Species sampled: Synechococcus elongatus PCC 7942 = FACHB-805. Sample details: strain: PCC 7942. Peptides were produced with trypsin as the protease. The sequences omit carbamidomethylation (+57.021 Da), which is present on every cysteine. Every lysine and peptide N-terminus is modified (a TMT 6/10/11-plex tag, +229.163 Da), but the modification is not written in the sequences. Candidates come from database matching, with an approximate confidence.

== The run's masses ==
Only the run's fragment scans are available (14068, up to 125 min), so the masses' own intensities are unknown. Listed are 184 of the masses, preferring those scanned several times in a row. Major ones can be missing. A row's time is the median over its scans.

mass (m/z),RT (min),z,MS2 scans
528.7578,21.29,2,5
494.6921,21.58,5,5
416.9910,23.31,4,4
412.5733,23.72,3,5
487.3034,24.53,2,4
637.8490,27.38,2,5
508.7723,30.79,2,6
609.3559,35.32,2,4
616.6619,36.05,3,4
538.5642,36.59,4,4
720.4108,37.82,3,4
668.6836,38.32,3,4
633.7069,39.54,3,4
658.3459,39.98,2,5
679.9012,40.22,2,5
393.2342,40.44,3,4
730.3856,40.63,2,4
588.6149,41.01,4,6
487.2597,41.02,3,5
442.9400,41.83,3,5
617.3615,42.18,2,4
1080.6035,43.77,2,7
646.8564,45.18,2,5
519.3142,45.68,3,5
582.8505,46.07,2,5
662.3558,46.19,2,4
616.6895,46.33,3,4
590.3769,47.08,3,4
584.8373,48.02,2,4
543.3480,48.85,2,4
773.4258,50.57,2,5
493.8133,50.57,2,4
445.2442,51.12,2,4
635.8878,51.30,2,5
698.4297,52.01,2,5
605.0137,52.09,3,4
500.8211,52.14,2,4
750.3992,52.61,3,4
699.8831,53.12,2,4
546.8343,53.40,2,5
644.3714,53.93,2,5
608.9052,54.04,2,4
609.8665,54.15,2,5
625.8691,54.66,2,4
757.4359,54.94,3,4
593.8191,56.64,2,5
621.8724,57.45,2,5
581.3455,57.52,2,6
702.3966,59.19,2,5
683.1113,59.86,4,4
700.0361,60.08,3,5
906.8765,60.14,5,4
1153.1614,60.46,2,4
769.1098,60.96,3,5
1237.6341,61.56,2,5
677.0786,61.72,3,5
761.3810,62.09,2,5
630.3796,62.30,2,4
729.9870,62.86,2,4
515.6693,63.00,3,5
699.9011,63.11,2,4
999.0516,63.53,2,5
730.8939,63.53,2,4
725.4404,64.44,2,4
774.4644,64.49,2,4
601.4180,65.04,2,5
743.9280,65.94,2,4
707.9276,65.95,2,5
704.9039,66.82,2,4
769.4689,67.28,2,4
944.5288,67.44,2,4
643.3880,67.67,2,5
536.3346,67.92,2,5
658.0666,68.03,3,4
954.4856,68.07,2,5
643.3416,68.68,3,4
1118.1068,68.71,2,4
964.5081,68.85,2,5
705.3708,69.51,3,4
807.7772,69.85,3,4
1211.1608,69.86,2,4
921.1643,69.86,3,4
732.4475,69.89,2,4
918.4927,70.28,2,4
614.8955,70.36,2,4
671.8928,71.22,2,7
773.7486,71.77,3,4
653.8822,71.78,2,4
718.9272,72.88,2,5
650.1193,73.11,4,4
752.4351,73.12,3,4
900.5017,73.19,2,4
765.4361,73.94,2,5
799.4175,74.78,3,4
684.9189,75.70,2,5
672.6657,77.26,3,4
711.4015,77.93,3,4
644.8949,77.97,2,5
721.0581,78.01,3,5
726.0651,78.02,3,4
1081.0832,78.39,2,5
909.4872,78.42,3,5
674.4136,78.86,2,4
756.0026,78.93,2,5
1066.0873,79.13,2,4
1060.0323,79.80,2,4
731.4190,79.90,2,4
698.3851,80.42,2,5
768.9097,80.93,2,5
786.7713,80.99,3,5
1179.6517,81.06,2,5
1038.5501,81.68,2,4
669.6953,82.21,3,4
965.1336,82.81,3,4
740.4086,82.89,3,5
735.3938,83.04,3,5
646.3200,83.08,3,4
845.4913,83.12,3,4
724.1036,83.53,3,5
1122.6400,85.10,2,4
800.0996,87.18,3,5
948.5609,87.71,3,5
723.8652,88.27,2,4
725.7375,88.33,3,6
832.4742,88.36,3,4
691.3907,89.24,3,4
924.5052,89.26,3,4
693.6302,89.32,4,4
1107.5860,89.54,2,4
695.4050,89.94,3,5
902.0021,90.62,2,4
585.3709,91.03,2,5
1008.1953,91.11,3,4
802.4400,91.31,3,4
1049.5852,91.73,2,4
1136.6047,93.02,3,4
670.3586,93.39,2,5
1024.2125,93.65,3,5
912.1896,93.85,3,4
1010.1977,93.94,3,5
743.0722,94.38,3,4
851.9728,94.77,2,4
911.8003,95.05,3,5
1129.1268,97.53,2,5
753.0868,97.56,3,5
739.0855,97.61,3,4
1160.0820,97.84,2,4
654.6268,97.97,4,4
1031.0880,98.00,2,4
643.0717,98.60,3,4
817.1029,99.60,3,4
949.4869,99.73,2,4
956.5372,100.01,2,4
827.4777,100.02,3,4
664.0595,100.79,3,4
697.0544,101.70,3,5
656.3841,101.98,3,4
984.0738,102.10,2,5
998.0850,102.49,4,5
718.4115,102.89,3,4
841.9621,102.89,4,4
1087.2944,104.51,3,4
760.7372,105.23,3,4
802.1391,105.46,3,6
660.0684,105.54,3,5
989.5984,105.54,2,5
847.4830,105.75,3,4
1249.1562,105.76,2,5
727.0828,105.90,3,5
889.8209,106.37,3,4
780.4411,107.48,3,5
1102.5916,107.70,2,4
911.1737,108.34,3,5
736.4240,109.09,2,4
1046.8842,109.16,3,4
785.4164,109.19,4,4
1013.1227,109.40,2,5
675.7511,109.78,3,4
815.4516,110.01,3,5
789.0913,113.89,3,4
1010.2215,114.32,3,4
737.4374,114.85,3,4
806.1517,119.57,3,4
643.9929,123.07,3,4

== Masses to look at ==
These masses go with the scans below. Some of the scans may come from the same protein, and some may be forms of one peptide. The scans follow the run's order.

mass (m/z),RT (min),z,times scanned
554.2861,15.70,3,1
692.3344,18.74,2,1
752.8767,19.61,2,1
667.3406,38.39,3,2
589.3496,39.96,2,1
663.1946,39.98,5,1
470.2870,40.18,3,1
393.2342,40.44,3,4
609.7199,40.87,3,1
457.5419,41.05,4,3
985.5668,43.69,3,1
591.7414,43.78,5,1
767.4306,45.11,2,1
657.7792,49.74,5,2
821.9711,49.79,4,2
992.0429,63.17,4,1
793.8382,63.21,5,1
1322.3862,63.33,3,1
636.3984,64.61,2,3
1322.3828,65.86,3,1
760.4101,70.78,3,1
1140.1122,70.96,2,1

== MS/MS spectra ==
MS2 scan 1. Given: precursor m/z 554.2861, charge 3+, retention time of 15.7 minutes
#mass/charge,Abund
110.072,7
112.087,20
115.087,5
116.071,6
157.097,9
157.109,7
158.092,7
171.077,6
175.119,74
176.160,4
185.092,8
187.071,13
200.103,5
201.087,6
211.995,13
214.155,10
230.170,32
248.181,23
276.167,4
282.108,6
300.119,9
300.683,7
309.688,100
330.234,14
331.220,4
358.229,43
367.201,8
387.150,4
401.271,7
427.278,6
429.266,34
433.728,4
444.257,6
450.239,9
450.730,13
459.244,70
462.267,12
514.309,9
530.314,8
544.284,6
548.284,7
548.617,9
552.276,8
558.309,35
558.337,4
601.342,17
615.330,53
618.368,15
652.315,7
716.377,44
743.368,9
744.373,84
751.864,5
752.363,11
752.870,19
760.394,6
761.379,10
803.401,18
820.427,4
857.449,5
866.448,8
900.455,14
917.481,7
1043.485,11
Labelled peaks:
mz,ion
175.119,y1
331.220,y2
618.368,y5
309.688,y5^2+
367.201,y6^2+
820.427,y7
917.481,y8
459.244,y8^2+
552.276,y10^2+
652.315,y12^2+
358.229,b1
429.266,b2
558.309,b3
615.330,b4
744.373,b5
1043.485,b8
157.109,y1-H2O
158.092,y1-NH3
427.278,y3-NH3
514.309,y4-NH3
601.342,y5-NH3
300.683,y5-H2O^2+
803.401,y7-NH3
900.455,y8-NH3
450.239,y8-H2O^2+
450.730,y8-NH3^2+
330.234,a1
401.271,a2
530.314,a3
716.377,a5
548.284,prec-H2O^3+
548.617,prec-NH3^3+
157.097,PS-CO internal
185.092,PS internal
187.071,EG internal
201.087,AE internal
282.108,PSD-H2O internal
300.119,PSD internal
387.150,AEGE internal
444.257,SSIR internal
112.087,imm. R-NH3
230.170,intact tag
Rank 1: QAEGEPSDSSIRR
Match probability: 0.99

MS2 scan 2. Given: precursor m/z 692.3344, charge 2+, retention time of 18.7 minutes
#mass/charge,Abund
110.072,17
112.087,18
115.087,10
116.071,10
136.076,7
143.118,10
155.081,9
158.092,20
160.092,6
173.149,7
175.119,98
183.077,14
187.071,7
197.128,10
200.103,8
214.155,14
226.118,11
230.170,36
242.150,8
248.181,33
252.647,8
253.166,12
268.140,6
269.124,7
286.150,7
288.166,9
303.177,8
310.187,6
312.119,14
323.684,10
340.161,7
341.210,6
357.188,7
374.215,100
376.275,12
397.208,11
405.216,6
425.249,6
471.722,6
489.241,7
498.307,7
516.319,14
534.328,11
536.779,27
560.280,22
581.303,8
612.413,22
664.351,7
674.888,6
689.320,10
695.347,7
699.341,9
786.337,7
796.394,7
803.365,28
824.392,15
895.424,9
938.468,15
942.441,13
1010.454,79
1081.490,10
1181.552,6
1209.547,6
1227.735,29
Labelled peaks: none
Rank 1: unidentified

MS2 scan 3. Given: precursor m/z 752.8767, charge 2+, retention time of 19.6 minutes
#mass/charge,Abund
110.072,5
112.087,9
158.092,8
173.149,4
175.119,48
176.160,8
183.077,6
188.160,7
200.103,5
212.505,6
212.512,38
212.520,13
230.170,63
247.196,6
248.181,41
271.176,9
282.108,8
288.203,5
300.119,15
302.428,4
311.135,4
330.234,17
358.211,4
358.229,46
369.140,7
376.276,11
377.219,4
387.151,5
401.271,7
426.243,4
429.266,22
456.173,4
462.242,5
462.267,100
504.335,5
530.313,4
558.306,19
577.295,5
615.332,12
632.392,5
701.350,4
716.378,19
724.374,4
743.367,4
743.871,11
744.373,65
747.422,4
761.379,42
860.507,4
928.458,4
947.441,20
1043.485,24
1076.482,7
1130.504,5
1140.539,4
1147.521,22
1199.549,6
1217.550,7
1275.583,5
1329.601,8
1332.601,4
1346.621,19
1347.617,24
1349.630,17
Relative to scan 1, the neutral mass is about 156.10 Da lighter. Shared peaks include that scan's b1, b2, b3, b4, b5, b8 and y1. Moved by the same mass: that scan's y5 to 462.267 (y4 here), y8 to 761.379 (y7 here).
Labelled peaks:
mz,ion
175.119,y1
288.203,y2
462.267,y4
577.295,y5
761.379,y7
947.441,y9
1076.482,y10
1147.521,y11
358.229,b1
429.266,b2
558.306,b3
615.332,b4
744.373,b5
928.458,b7
1043.485,b8
1217.550,b10
158.092,y1-NH3
271.176,y2-NH3
358.211,y3-NH3
743.367,y7-H2O
330.234,a1
401.271,a2
530.313,a3
716.378,a5
743.871,prec-H2O^2+
282.108,PSD-H2O internal
300.119,PSD internal
387.151,AEGE internal
112.087,imm. R-NH3
230.170,intact tag
Rank 1: QAEGEPSDSSIR
Match probability: 0.99

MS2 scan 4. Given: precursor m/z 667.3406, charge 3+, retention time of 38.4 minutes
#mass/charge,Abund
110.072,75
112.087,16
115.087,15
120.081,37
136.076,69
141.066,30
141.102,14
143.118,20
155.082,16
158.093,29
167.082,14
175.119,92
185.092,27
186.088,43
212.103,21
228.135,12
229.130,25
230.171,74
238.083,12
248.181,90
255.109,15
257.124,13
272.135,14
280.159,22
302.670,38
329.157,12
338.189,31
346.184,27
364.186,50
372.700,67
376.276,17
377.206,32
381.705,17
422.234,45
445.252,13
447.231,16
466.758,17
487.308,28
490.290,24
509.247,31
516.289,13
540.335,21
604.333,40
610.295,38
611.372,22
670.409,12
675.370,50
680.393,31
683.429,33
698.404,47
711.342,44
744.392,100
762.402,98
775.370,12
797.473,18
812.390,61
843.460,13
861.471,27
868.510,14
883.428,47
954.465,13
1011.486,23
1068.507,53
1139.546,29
Labelled peaks:
mz,ion
175.119,y1
346.184,y3
509.247,y4
610.295,y5
711.342,y6
812.390,y7
883.428,y8
954.465,y9
1011.486,y10
1068.507,y11
1139.546,y12
377.206,b1
490.290,b2
604.333,b3
675.370,b4
762.402,b5
861.471,b6
158.093,y1-NH3
272.135,y2-NH3
329.157,y3-NH3
540.335,b3-CH4SO
611.372,b4-CH4SO
698.404,b5-CH4SO
744.392,b5-H2O
797.473,b6-CH4SO
843.460,b6-H2O
868.510,b7-CH4SO
186.088,NA internal
228.135,LN internal
257.124,AGGA internal
112.087,imm. R-NH3
136.076,imm. Y
230.171,intact tag
Rank 1: M(ox)LNASVAGGAATTTYGNR
Match probability: 0.99

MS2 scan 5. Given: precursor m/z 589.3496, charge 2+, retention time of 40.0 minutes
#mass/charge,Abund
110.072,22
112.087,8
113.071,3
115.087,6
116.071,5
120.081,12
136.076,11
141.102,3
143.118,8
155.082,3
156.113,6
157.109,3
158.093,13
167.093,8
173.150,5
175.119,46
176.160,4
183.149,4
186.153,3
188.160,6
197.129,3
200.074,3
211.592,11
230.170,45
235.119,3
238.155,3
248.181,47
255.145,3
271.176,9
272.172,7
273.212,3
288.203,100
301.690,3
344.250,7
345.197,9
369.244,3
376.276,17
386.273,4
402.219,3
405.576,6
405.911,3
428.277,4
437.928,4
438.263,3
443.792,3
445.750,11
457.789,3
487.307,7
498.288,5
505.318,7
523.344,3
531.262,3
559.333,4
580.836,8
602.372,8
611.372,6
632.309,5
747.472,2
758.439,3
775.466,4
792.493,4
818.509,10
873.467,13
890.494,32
Labelled peaks:
mz,ion
175.119,y1
288.203,y2
386.273,b1
775.466,b4
890.494,b5
445.750,b5^2+
157.109,y1-H2O
158.093,y1-NH3
271.176,y2-NH3
498.288,b2-NH3
611.372,b3-NH3
758.439,b4-NH3
873.467,b5-NH3
747.472,a4
580.836,prec-NH3^2+
112.087,imm. R-NH3
120.081,imm. F
230.170,intact tag
Rank 1: RELFDLR
Match probability: 0.95

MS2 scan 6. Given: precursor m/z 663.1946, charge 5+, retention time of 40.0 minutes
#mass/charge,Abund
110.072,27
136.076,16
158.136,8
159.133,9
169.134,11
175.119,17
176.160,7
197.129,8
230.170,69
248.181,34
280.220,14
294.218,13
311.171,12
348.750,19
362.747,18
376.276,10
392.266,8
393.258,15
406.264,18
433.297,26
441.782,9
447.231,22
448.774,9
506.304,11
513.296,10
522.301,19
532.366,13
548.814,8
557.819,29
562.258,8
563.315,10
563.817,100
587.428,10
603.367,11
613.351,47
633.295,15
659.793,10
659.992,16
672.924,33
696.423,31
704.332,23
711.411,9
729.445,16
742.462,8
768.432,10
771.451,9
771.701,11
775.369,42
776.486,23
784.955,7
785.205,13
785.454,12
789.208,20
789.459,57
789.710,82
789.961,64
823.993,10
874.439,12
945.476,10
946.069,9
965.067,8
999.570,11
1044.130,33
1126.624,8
Labelled peaks:
mz,ion
376.276,y1
433.297,y2
532.366,y3
776.486,y5
672.924,y8^2+
946.069,y12^2+
1044.130,y14^2+
696.423,y14^3+
729.445,y15^3+
587.428,b1
294.218,b1^2+
362.747,b2^2+
406.264,b3^2+
441.782,b4^2+
506.304,b5^2+
1126.624,b6
563.817,b6^2+
613.351,b7^2+
711.411,b9^2+
768.432,b10^2+
742.462,y9-NH3^2+
823.993,y10-NH3^2+
659.793,prec-NH3^5+
169.134,VP-CO internal
197.129,VP internal
311.171,PVN internal
110.072,imm. H
136.076,imm. Y
230.170,intact tag
659.992,prec-NH3^5+ iso1
Rank 1: KHSAEDVPVNIYRPNKPFVGK
Match probability: 0.99

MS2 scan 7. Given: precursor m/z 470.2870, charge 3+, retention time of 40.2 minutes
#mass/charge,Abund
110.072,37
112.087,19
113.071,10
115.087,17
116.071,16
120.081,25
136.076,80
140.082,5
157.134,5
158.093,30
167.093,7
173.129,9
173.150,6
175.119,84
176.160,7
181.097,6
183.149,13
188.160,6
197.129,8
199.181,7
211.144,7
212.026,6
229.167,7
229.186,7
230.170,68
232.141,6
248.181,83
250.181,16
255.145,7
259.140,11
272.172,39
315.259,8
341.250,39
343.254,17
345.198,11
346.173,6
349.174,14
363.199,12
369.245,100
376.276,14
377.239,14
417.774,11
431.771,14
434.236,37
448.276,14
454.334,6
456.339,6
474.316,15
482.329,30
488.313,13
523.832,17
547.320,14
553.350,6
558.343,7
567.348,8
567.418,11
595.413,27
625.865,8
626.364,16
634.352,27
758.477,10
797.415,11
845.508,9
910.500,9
Labelled peaks:
mz,ion
175.119,y1
363.199,y3
434.236,y4
547.320,y5
634.352,y6
797.415,y7
910.500,y8
343.254,b1
250.181,b2^2+
431.771,b5^2+
488.313,b6^2+
523.832,b7^2+
567.348,b8^2+
158.093,y1-NH3
259.140,y2-NH3
346.173,y3-NH3
482.329,b2-NH3
595.413,b3-NH3
758.477,b4-NH3
845.508,b5-NH3
558.343,b8-H2O^2+
315.259,a1
112.087,imm. R-NH3
136.076,imm. Y
230.170,intact tag
Rank 1: LRLYSIASTR
Match probability: 0.99

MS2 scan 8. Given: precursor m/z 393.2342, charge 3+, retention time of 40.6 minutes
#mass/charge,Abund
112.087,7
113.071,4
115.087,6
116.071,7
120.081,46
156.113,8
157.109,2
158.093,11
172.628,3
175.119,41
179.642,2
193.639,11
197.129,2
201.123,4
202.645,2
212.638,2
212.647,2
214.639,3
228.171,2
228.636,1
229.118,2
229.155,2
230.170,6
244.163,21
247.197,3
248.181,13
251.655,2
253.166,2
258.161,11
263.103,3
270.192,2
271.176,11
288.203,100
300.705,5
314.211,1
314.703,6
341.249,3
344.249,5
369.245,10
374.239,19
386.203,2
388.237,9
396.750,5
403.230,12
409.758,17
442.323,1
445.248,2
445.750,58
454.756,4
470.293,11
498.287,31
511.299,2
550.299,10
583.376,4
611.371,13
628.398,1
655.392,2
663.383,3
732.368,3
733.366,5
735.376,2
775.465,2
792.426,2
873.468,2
Same neutral mass as scan 5, in a different charge state. The peaks in common include that scan's b4, b5^2+, y1 and y2.
Labelled peaks:
mz,ion
175.119,y1
288.203,y2
403.230,y3
550.299,y4
663.383,y5
792.426,y6
193.639,b1^2+
258.161,b2^2+
628.398,b3
314.703,b3^2+
775.465,b4
388.237,b4^2+
445.750,b5^2+
157.109,y1-H2O
158.093,y1-NH3
270.192,y2-H2O
271.176,y2-NH3
386.203,y3-NH3
498.287,b2-NH3
611.371,b3-NH3
873.468,b5-NH3
201.123,DL-CO internal
229.118,DL internal
263.103,FD internal
112.087,imm. R-NH3
120.081,imm. F
230.170,intact tag
Rank 1: RELFDLR
Match probability: 0.99

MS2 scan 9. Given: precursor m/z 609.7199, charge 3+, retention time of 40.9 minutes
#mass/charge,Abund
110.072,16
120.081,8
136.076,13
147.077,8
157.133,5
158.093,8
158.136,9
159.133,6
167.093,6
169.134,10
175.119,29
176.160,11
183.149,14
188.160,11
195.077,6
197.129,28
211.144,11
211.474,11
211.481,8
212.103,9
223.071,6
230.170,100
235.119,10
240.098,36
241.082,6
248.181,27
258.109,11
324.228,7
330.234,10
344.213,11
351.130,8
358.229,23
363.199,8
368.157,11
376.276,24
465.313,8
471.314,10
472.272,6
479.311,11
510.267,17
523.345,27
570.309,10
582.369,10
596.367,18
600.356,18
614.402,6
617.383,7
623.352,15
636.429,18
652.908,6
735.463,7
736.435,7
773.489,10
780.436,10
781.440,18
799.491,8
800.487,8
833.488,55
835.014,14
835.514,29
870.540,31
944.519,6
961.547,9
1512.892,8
Labelled peaks:
mz,ion
376.276,y1
523.345,y2
636.429,y3
773.489,y4
870.540,y5
614.402,y6^2+
735.463,y8^2+
358.229,b1
471.314,b2
600.356,b3
479.311,b4^2+
596.367,b6^2+
652.908,b7^2+
330.234,a1
110.072,imm. H
120.081,imm. F
230.170,intact tag
Rank 1: QLEKPHLFK
Match probability: 0.99

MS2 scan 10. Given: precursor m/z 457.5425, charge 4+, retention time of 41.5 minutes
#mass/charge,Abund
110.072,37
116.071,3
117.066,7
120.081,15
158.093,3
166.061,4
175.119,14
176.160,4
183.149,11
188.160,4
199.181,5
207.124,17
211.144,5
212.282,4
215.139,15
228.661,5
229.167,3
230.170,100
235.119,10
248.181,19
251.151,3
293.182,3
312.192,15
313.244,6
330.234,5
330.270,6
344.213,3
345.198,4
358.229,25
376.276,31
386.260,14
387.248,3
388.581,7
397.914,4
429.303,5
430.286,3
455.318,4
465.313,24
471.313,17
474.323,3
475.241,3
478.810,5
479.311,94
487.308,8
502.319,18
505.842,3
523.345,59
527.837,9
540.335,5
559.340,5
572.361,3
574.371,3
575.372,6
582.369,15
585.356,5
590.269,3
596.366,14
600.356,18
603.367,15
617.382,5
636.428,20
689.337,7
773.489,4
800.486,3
Same neutral mass as scan 9, at another charge. The peaks in common include that scan's b2, b3, b4^2+, b6^2+, y1, y2, y3 and y4.
Labelled peaks:
mz,ion
376.276,y1
523.345,y2
636.428,y3
773.489,y4
387.248,y4^2+
358.229,b1
471.313,b2
600.356,b3
479.311,b4^2+
527.837,b5^2+
596.366,b6^2+
397.914,b6^3+
330.234,a1
572.361,a3
207.124,PH-CO internal
235.119,PH internal
251.151,HL internal
455.318,KP internal
487.308,EK internal
110.072,imm. H
120.081,imm. F
230.170,intact tag
Rank 1: QLEKPHLFK
Match probability: 0.99

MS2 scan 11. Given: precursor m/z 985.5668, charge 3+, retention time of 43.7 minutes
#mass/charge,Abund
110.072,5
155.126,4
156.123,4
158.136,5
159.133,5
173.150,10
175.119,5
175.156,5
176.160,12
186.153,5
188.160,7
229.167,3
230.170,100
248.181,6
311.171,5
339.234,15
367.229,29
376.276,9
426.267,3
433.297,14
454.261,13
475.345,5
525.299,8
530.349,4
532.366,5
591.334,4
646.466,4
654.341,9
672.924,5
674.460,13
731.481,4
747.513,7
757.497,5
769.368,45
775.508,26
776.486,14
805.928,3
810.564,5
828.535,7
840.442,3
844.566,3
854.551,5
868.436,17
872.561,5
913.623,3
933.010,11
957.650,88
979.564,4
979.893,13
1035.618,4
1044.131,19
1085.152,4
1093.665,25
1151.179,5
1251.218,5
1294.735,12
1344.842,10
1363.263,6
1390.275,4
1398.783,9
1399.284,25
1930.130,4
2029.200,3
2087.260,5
Relative to scan 6, this peptide measures about 357.26 Da lighter. Recurring here: that scan's y1, y2, y3, y5, y8^2+ and y14^2+. Shifted by that mass: scan 6's b6 to 769.368 (b5 here).
Labelled peaks:
mz,ion
376.276,y1
433.297,y2
532.366,y3
776.486,y5
1344.842,y8
672.924,y8^2+
2087.260,y14
1044.131,y14^2+
1093.665,y15^2+
1151.179,y16^2+
1251.218,y18^2+
1294.735,y19^2+
367.229,b1
454.261,b2
525.299,b3
654.341,b4
769.368,b5
868.436,b6
805.928,b12^2+
1035.618,y14-NH3^2+
1085.152,y15-NH3^2+
339.234,a1
426.267,a2
840.442,a6
979.564,prec-H2O^3+
979.893,prec-NH3^3+
311.171,PVN internal
110.072,imm. H
230.170,intact tag
Rank 1: HSAEDVPVNIYRPNKPFVGK
Match probability: 0.99

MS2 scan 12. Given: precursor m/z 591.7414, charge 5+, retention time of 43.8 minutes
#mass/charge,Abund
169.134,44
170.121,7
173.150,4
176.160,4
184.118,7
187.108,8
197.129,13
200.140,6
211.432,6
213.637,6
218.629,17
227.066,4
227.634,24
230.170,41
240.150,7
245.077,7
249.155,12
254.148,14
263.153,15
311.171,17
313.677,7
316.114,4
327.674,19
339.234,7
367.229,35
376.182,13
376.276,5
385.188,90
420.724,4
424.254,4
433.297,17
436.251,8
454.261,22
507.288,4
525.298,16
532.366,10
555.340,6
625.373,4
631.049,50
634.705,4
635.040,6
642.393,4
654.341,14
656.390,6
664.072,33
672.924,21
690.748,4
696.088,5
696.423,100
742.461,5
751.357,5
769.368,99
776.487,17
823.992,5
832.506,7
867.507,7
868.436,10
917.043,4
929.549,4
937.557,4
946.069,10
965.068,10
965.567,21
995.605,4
The same neutral mass as scan 11, at another charge and at about the same time. Recurring here: scan 11's b4, b5, b6, y1, y2, y3, y5 and y8^2+.
Labelled peaks:
mz,ion
376.276,y1
433.297,y2
532.366,y3
776.487,y5
672.924,y8^2+
832.506,y10^2+
555.340,y10^3+
946.069,y12^2+
631.049,y12^3+
995.605,y13^2+
664.072,y13^3+
696.423,y14^3+
367.229,b1
184.118,b1^2+
454.261,b2
227.634,b2^2+
525.298,b3
263.153,b3^2+
654.341,b4
327.674,b4^2+
769.368,b5
385.188,b5^2+
868.436,b6
742.461,y9-NH3^2+
823.992,y10-NH3^2+
937.557,y12-NH3^2+
436.251,b2-H2O
218.629,b2-H2O^2+
507.288,b3-H2O
254.148,b3-H2O^2+
751.357,b5-H2O
376.182,b5-H2O^2+
339.234,a1
169.134,VP-CO internal
197.129,VP internal
227.066,ED-H2O internal
245.077,ED internal
311.171,PVN internal
316.114,AED internal
424.254,PVNI internal
230.170,intact tag
Rank 1: HSAEDVPVNIYRPNKPFVGK
Match probability: 0.99

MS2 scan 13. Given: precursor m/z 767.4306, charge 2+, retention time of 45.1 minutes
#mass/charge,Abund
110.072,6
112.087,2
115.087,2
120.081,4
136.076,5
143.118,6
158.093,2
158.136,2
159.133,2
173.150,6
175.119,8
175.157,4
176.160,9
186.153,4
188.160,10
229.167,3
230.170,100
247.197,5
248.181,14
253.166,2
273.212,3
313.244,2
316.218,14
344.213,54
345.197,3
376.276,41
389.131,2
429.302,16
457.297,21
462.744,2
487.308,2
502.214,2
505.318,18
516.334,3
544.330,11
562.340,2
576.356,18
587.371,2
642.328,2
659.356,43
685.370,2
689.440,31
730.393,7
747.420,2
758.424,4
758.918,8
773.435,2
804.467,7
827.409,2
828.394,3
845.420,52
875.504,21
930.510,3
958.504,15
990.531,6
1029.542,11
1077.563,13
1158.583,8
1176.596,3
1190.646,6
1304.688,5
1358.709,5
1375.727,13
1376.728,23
Labelled peaks:
mz,ion
376.276,y1
505.318,y2
576.356,y3
689.440,y4
804.467,y5
875.504,y6
990.531,y7
1077.563,y8
1190.646,y9
344.213,b1
457.297,b2
544.330,b3
659.356,b4
730.393,b5
845.420,b6
958.504,b7
1029.542,b8
1158.583,b9
487.308,y2-H2O
642.328,b4-NH3
827.409,b6-H2O
828.394,b6-NH3
316.218,a1
429.302,a2
516.334,a3
930.510,a7
758.424,prec-H2O^2+
758.918,prec-NH3^2+
389.131,SDAD internal
230.170,intact tag
Rank 1: NLSDADLAEK
Match probability: 0.99

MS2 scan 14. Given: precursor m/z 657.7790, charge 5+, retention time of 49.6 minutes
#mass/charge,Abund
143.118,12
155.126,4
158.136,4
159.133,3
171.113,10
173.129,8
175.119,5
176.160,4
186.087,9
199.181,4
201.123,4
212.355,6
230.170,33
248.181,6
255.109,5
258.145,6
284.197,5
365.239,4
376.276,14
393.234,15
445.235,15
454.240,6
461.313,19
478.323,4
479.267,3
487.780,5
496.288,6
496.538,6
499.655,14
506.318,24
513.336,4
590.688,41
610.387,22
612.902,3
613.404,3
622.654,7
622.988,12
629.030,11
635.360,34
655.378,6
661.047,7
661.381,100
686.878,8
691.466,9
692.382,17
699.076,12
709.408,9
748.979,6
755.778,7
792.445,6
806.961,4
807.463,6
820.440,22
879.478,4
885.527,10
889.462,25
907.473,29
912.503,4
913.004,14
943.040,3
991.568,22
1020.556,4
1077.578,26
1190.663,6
Labelled peaks:
mz,ion
376.276,y1
513.336,y2
610.387,y3
691.466,y6^2+
461.313,y6^3+
748.979,y7^2+
499.655,y7^3+
885.527,y10^2+
590.688,y10^3+
943.040,y11^2+
629.030,y11^3+
991.568,y12^2+
661.381,y12^3+
699.076,y13^3+
755.778,y15^3+
393.234,b1
506.318,b2
635.360,b3
692.382,b4
820.440,b5
907.473,b6
1020.556,b7
1077.578,b8
1190.663,b9
889.462,b6-H2O
365.239,a1
478.323,a2
792.445,a5
879.478,a6
143.118,IG-CO internal
171.113,IG internal
173.129,SI-CO internal
186.087,GQ internal
201.123,SI internal
258.145,SIG internal
284.197,IGI internal
230.170,intact tag
Rank 1: YIEGQSIGIIPDGTDDKGKPHK
Match probability: 0.99

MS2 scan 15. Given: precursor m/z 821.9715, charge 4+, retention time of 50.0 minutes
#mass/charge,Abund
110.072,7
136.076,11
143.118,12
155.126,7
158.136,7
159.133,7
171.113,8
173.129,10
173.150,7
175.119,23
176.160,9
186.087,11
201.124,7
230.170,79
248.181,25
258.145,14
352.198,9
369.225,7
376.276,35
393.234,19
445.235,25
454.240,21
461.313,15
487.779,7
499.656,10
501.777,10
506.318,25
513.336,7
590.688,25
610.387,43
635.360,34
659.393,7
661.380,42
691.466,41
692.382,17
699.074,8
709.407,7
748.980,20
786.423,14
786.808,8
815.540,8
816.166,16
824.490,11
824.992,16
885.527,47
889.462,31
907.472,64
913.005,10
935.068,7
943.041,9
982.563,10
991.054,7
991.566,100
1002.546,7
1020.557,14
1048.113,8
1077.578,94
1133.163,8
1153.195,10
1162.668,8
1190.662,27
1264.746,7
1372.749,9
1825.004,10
Same neutral mass as scan 14, in a different charge state and at about the same time. The peaks in common include scan 14's y7^2+, y7^3+, y10^2+, y10^3+, y11^2+, y12^2+, y12^3+ and y13^3+.
Labelled peaks:
mz,ion
376.276,y1
513.336,y2
610.387,y3
691.466,y6^2+
461.313,y6^3+
748.980,y7^2+
499.656,y7^3+
885.527,y10^2+
590.688,y10^3+
943.041,y11^2+
991.566,y12^2+
661.380,y12^3+
1048.113,y13^2+
699.074,y13^3+
1133.163,y15^2+
393.234,b1
506.318,b2
635.360,b3
692.382,b4
907.472,b6
1020.557,b7
1077.578,b8
1190.662,b9
982.563,y12-H2O^2+
889.462,b6-H2O
1002.546,b7-H2O
1162.668,a9
143.118,IG-CO internal
171.113,IG internal
173.129,SI-CO internal
186.087,GQ internal
201.124,SI internal
258.145,SIG internal
110.072,imm. H
136.076,imm. Y
230.170,intact tag
Rank 1: YIEGQSIGIIPDGTDDKGKPHK
Match probability: 0.99

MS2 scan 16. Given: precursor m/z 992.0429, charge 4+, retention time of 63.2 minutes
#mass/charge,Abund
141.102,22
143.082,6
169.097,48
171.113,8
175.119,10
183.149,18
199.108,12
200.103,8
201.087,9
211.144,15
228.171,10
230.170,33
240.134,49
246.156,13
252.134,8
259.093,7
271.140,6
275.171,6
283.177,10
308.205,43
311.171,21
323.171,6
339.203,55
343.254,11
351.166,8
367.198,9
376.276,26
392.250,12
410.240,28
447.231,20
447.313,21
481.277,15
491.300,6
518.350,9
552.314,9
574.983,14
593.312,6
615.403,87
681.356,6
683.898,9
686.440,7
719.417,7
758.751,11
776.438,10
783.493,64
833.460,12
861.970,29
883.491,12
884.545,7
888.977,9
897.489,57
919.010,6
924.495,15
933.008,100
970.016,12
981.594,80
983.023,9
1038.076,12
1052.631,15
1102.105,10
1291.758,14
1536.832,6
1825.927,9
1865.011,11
Labelled peaks:
mz,ion
376.276,y1
447.313,y2
518.350,y3
615.403,y4
308.205,y4^2+
686.440,y5
783.493,y6
392.250,y6^2+
884.545,y7
981.594,y8
491.300,y8^2+
1052.631,y9
1291.758,y12
343.254,b1
683.898,b11^2+
719.417,b12^2+
776.438,b13^2+
833.460,b14^2+
861.970,b15^2+
897.489,b16^2+
1865.011,b17
933.008,b17^2+
1038.076,b19^2+
1102.105,b20^2+
888.977,b16-NH3^2+
924.495,b17-NH3^2+
141.102,PA-CO internal
143.082,AA internal
169.097,PA internal
171.113,PT-CO internal
183.149,PL-CO internal
199.108,PT internal
200.103,QA internal
201.087,AE internal
211.144,PL internal
240.134,AAP internal
259.093,EE internal
271.140,QAA internal
311.171,PAAA internal
339.203,PLQ internal
367.198,APTP internal
410.240,APLQ internal
481.277,PLQAA internal
552.314,PLQAAA internal
230.170,intact tag
Rank 1: IVSIRPAEEAAANNGAAPLQAAAEEPAAAPTPAPAAK
Match probability: 0.99

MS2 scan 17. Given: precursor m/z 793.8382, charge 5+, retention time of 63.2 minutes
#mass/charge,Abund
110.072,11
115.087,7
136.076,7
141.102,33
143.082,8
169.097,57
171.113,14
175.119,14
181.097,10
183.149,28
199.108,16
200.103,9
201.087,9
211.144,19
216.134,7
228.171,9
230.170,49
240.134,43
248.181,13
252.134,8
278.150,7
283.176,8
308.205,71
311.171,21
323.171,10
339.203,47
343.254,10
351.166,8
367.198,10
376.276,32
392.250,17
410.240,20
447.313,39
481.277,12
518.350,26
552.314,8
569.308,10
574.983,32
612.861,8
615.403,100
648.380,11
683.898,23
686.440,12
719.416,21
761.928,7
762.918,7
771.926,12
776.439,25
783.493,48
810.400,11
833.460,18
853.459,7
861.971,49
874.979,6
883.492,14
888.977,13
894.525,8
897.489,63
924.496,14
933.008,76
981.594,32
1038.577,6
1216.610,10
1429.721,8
The same neutral mass as scan 16, at another charge and at about the same time. The peaks in common include that scan's y2, y3, y4, y4^2+, y5, y6, y6^2+ and y8.
Labelled peaks:
mz,ion
376.276,y1
447.313,y2
518.350,y3
615.403,y4
308.205,y4^2+
686.440,y5
783.493,y6
392.250,y6^2+
981.594,y8
343.254,b1
612.861,b9^2+
648.380,b10^2+
683.898,b11^2+
719.416,b12^2+
776.439,b13^2+
833.460,b14^2+
861.971,b15^2+
897.489,b16^2+
933.008,b17^2+
853.459,b15-NH3^2+
888.977,b16-NH3^2+
924.496,b17-NH3^2+
115.087,AA-CO internal
141.102,PA-CO internal
143.082,AA internal
169.097,PA internal
171.113,PT-CO internal
181.097,PT-H2O internal
183.149,PL-CO internal
199.108,PT internal
200.103,QA internal
201.087,AE internal
211.144,PL internal
240.134,AAP internal
311.171,PAAA internal
339.203,PLQ internal
367.198,APTP internal
410.240,APLQ internal
481.277,PLQAA internal
552.314,PLQAAA internal
230.170,intact tag
Rank 1: IVSIRPAEEAAANNGAAPLQAAAEEPAAAPTPAPAAK
Match probability: 0.90

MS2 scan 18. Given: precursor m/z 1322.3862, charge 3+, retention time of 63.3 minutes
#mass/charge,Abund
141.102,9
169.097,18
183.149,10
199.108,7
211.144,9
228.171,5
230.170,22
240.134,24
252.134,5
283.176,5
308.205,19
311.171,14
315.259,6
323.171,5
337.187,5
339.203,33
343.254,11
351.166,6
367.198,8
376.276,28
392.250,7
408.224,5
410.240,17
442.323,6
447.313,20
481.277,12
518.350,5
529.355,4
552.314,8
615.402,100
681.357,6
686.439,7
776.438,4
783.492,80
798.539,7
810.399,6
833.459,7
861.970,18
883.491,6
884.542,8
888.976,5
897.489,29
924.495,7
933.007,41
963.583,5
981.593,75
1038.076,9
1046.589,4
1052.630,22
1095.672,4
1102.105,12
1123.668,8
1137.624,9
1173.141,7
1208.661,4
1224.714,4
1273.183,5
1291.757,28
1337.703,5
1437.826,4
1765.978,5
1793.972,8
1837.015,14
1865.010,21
The same neutral mass as scan 16, at another charge and at about the same time. The peaks in common include that scan's y4^2+, y5, y6, y6^2+, y7, y8, y9 and y12.
Labelled peaks:
mz,ion
376.276,y1
447.313,y2
518.350,y3
615.402,y4
308.205,y4^2+
686.439,y5
783.492,y6
392.250,y6^2+
884.542,y7
981.593,y8
1052.630,y9
1123.668,y10
1291.757,y12
343.254,b1
442.323,b2
529.355,b3
798.539,b5
1095.672,b8
1224.714,b9
1437.826,b12
776.438,b13^2+
833.459,b14^2+
861.970,b15^2+
1793.972,b16
897.489,b16^2+
1865.010,b17
933.007,b17^2+
1038.076,b19^2+
1102.105,b20^2+
1137.624,b21^2+
1173.141,b22^2+
1208.661,b23^2+
1273.183,b24^2+
1337.703,b25^2+
963.583,y8-H2O
888.976,b16-NH3^2+
924.495,b17-NH3^2+
315.259,a1
1765.978,a16
1837.015,a17
141.102,PA-CO internal
169.097,PA internal
183.149,PL-CO internal
199.108,PT internal
211.144,PL internal
240.134,AAP internal
311.171,PAAA internal
337.187,PAPA internal
339.203,PLQ internal
367.198,APTP internal
408.224,PAAAP internal
410.240,APLQ internal
481.277,PLQAA internal
552.314,PLQAAA internal
230.170,intact tag
Rank 1: IVSIRPAEEAAANNGAAPLQAAAEEPAAAPTPAPAAK
Match probability: 0.99

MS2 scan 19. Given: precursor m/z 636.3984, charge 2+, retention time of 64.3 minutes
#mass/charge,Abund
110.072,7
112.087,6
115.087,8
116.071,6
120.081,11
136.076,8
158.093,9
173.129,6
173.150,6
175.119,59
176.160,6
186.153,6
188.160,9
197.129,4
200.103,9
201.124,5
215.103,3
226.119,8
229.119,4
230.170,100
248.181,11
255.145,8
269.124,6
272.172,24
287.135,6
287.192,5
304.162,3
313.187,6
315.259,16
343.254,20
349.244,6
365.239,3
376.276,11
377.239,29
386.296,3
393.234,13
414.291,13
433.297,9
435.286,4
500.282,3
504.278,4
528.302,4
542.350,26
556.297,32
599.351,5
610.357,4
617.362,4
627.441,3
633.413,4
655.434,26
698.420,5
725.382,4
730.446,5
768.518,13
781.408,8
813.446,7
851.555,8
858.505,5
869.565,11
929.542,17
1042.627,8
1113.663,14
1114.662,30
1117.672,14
Labelled peaks:
mz,ion
175.119,y1
304.162,y2
504.278,y4
617.362,y5
730.446,y6
858.505,y7
929.542,y8
343.254,b1
414.291,b2
542.350,b3
655.434,b4
768.518,b5
869.565,b6
158.093,y1-NH3
287.135,y2-NH3
599.351,y5-H2O
851.555,b6-H2O
315.259,a1
386.296,a2
627.441,a4
313.187,AQL internal
112.087,imm. R-NH3
230.170,intact tag
Rank 1: LAQLLTVER
Match probability: 0.99
Likely interfering peptide: YYPQAQIDVVVEPR (3+, m/z 636.01): y2 272.172, y4 500.282, b2 556.297, y6 698.420, b4 781.408, y7 813.446

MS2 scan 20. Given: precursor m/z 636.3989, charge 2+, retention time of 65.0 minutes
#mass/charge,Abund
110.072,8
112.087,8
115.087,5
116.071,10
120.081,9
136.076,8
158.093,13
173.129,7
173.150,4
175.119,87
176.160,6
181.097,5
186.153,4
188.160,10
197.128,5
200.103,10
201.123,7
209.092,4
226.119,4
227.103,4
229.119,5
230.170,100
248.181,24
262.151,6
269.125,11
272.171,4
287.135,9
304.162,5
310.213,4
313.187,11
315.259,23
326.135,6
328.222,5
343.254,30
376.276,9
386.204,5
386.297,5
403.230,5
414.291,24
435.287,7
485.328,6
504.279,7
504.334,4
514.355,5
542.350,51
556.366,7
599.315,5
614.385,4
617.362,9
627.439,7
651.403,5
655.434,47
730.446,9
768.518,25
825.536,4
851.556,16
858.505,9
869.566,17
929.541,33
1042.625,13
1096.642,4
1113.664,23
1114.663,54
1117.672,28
Same precursor as scan 19. Recurring here: scan 19's b6, y1, y2, y4, y5, y6, y7 and y8.
Labelled peaks:
mz,ion
175.119,y1
304.162,y2
403.230,y3
504.279,y4
617.362,y5
730.446,y6
858.505,y7
929.541,y8
343.254,b1
414.291,b2
542.350,b3
655.434,b4
768.518,b5
869.566,b6
158.093,y1-NH3
287.135,y2-NH3
386.204,y3-NH3
851.556,b6-H2O
315.259,a1
386.297,a2
514.355,a3
627.439,a4
173.129,TV-CO internal
200.103,AQ internal
201.123,TV internal
229.119,VE internal
310.213,LLT-H2O internal
313.187,AQL internal
328.222,LLT internal
112.087,imm. R-NH3
230.170,intact tag
Rank 1: LAQLLTVER
Match probability: 0.99

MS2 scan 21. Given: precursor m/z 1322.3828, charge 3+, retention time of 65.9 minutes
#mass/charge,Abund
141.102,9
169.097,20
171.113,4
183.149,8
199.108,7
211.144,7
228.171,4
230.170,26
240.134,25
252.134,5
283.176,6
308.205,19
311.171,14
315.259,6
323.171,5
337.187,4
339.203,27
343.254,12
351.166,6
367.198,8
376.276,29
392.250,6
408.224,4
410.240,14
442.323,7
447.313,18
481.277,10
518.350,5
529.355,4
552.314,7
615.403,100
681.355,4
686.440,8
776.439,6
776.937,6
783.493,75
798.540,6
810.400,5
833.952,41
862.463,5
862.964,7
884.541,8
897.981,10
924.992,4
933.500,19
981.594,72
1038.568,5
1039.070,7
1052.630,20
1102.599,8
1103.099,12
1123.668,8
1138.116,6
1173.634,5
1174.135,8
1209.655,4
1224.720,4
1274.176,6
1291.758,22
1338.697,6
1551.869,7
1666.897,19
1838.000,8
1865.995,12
The same precursor as scan 18, but 3 min later. Recurring here: that scan's y5, y6, y6^2+, y7, y8, y9, y10 and y12.
Labelled peaks:
mz,ion
376.276,y1
447.313,y2
518.350,y3
615.403,y4
308.205,y4^2+
686.440,y5
783.493,y6
392.250,y6^2+
884.541,y7
981.594,y8
1052.630,y9
1123.668,y10
1291.758,y12
343.254,b1
442.323,b2
529.355,b3
798.540,b5
1224.720,b9
1551.869,b13
776.439,b13^2+
315.259,a1
141.102,PA-CO internal
169.097,PA internal
171.113,PT-CO internal
183.149,PL-CO internal
199.108,PT internal
211.144,PL internal
240.134,AAP internal
311.171,PAAA internal
337.187,PAPA internal
339.203,PLQ internal
367.198,APTP internal
408.224,PAAAP internal
410.240,APLQ internal
481.277,PLQAA internal
552.314,PLQAAA internal
230.170,intact tag
776.937,b13^2+ iso1
Rank 1: IVSIRPAEEAAANNGAAPLQAAAEEPAAAPTPAPAAK
Match probability: 0.90

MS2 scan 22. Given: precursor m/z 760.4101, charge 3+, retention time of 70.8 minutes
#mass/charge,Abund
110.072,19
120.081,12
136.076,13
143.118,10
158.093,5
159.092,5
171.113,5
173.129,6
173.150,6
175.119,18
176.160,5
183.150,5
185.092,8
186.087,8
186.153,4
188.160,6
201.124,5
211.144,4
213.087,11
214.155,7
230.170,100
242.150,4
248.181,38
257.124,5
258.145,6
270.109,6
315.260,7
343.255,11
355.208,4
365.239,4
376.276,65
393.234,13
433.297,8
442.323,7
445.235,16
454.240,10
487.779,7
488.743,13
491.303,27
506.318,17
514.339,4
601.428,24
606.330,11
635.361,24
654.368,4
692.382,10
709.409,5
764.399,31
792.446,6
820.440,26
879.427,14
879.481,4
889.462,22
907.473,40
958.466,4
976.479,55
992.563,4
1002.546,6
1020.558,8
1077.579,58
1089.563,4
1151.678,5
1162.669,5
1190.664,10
Against scan 15, the neutral mass is about 1005.65 Da lighter. The peaks in common include that scan's b2, b3, b4, b6, b7, b8, b9 and y1. Shifted by that mass, divided by the ion's charge: scan 15's y12^2+ to 488.743 (y7^2+ here).
Labelled peaks:
mz,ion
376.276,y1
491.303,y2
606.330,y3
764.399,y5
879.427,y6
976.479,y7
488.743,y7^2+
1089.563,y8
393.234,b1
506.318,b2
635.361,b3
692.382,b4
820.440,b5
907.473,b6
1020.558,b7
1077.579,b8
1190.664,b9
958.466,y7-H2O
889.462,b6-H2O
1002.546,b7-H2O
365.239,a1
792.446,a5
879.481,a6
992.563,a7
1162.669,a9
143.118,IG-CO internal
158.093,GQ-CO internal
171.113,IG internal
173.129,SI-CO internal
183.150,IP-CO internal
185.092,PD-CO internal
186.087,GQ internal
201.124,SI internal
211.144,IP internal
213.087,PD internal
258.145,SIG internal
270.109,PDG internal
136.076,imm. Y
230.170,intact tag
Rank 1: YIEGQSIGIIPDGTDDK
Match probability: 0.99

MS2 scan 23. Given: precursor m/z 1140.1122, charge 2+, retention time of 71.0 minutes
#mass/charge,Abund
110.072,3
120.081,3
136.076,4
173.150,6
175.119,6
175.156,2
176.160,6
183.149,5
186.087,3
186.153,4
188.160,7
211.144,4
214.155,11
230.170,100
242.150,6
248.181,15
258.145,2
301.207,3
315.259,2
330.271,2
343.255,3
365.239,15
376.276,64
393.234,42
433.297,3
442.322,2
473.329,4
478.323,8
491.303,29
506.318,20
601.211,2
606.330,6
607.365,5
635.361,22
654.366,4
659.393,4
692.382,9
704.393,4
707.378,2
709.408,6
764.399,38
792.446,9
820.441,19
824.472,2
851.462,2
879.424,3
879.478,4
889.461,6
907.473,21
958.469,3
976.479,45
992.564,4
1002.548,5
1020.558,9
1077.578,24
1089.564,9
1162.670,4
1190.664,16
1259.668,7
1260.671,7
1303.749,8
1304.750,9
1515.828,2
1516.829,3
The same neutral mass as scan 22, in a different charge state and at about the same time. The peaks in common include that scan's b9, y1, y2, y3, y5, y6, y7 and y8.
Labelled peaks:
mz,ion
376.276,y1
491.303,y2
606.330,y3
707.378,y4
764.399,y5
879.424,y6
976.479,y7
1089.564,y8
1259.668,y10
393.234,b1
506.318,b2
635.361,b3
692.382,b4
820.441,b5
907.473,b6
1020.558,b7
1077.578,b8
1190.664,b9
1303.749,b10
1515.828,b12
958.469,y7-H2O
889.461,b6-H2O
1002.548,b7-H2O
365.239,a1
478.323,a2
607.365,a3
792.446,a5
879.478,a6
992.564,a7
1162.670,a9
183.149,IP-CO internal
186.087,GQ internal
211.144,IP internal
258.145,SIG internal
601.211,PDGTDD internal
136.076,imm. Y
230.170,intact tag
1260.671,y10 iso1
1304.750,b10 iso1
1516.829,b12 iso1
Rank 1: YIEGQSIGIIPDGTDDK
Match probability: 0.99

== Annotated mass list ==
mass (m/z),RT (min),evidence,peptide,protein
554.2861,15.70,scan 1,QAEGEPSDSSIRR,Ferredoxin--NADP reductase (Q31PL1)
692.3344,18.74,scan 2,unassigned,-
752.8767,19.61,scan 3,QAEGEPSDSSIR,Ferredoxin--NADP reductase (Q31PL1)
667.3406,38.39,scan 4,M(ox)LNASVAGGAATTTYGNR,Ferredoxin--NADP reductase (Q31PL1)
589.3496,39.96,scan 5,RELFDLR,rpmC
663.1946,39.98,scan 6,KHSAEDVPVNIYRPNKPFVGK,Ferredoxin--NADP reductase (Q31PL1)
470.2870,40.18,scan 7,LRLYSIASTR,Ferredoxin--NADP reductase (Q31PL1)
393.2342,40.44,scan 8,RELFDLR,rpmC
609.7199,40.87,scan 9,QLEKPHLFK,rpmC
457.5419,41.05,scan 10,QLEKPHLFK,rpmC
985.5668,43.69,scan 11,HSAEDVPVNIYRPNKPFVGK,Ferredoxin--NADP reductase (Q31PL1)
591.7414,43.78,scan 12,HSAEDVPVNIYRPNKPFVGK,Ferredoxin--NADP reductase (Q31PL1)
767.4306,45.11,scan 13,NLSDADLAEK,rpmC
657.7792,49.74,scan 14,YIEGQSIGIIPDGTDDKGKPHK,Ferredoxin--NADP reductase (Q31PL1)
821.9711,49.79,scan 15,YIEGQSIGIIPDGTDDKGKPHK,Ferredoxin--NADP reductase (Q31PL1)
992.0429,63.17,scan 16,IVSIRPAEEAAANNGAAPLQAAAEEPAAAPTPAPAAK,Ferredoxin--NADP reductase (Q31PL1)
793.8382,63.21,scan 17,IVSIRPAEEAAANNGAAPLQAAAEEPAAAPTPAPAAK,Ferredoxin--NADP reductase (Q31PL1)
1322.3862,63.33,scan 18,IVSIRPAEEAAANNGAAPLQAAAEEPAAAPTPAPAAK,Ferredoxin--NADP reductase (Q31PL1)
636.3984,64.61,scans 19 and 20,LAQLLTVER,rpmC
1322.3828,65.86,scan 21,IVSIRPAEEAAANNGAAPLQAAAEEPAAAPTPAPAAK,Ferredoxin--NADP reductase (Q31PL1)
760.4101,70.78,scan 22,YIEGQSIGIIPDGTDDK,Ferredoxin--NADP reductase (Q31PL1)
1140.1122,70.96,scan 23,YIEGQSIGIIPDGTDDK,Ferredoxin--NADP reductase (Q31PL1)

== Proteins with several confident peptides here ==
- Scans 1, 3, 4, 6, 7, 11, 12, 14, 15, 16, 17, 18, 21, 22 and 23: 9 peptides of Ferredoxin--NADP reductase (Synpcc7942_0978, Q31PL1). These scans cover residues 1-18, 29-41, 68-125 and 155-186 of its 403 residues.
- Scans 5, 8, 9, 10, 13, 19 and 20: 4 peptides of Large ribosomal subunit protein uL29 (rpmC, Q31L15). These scans cover residues 11-20, 26-32, 39-47 and 53-61 of its 64 residues.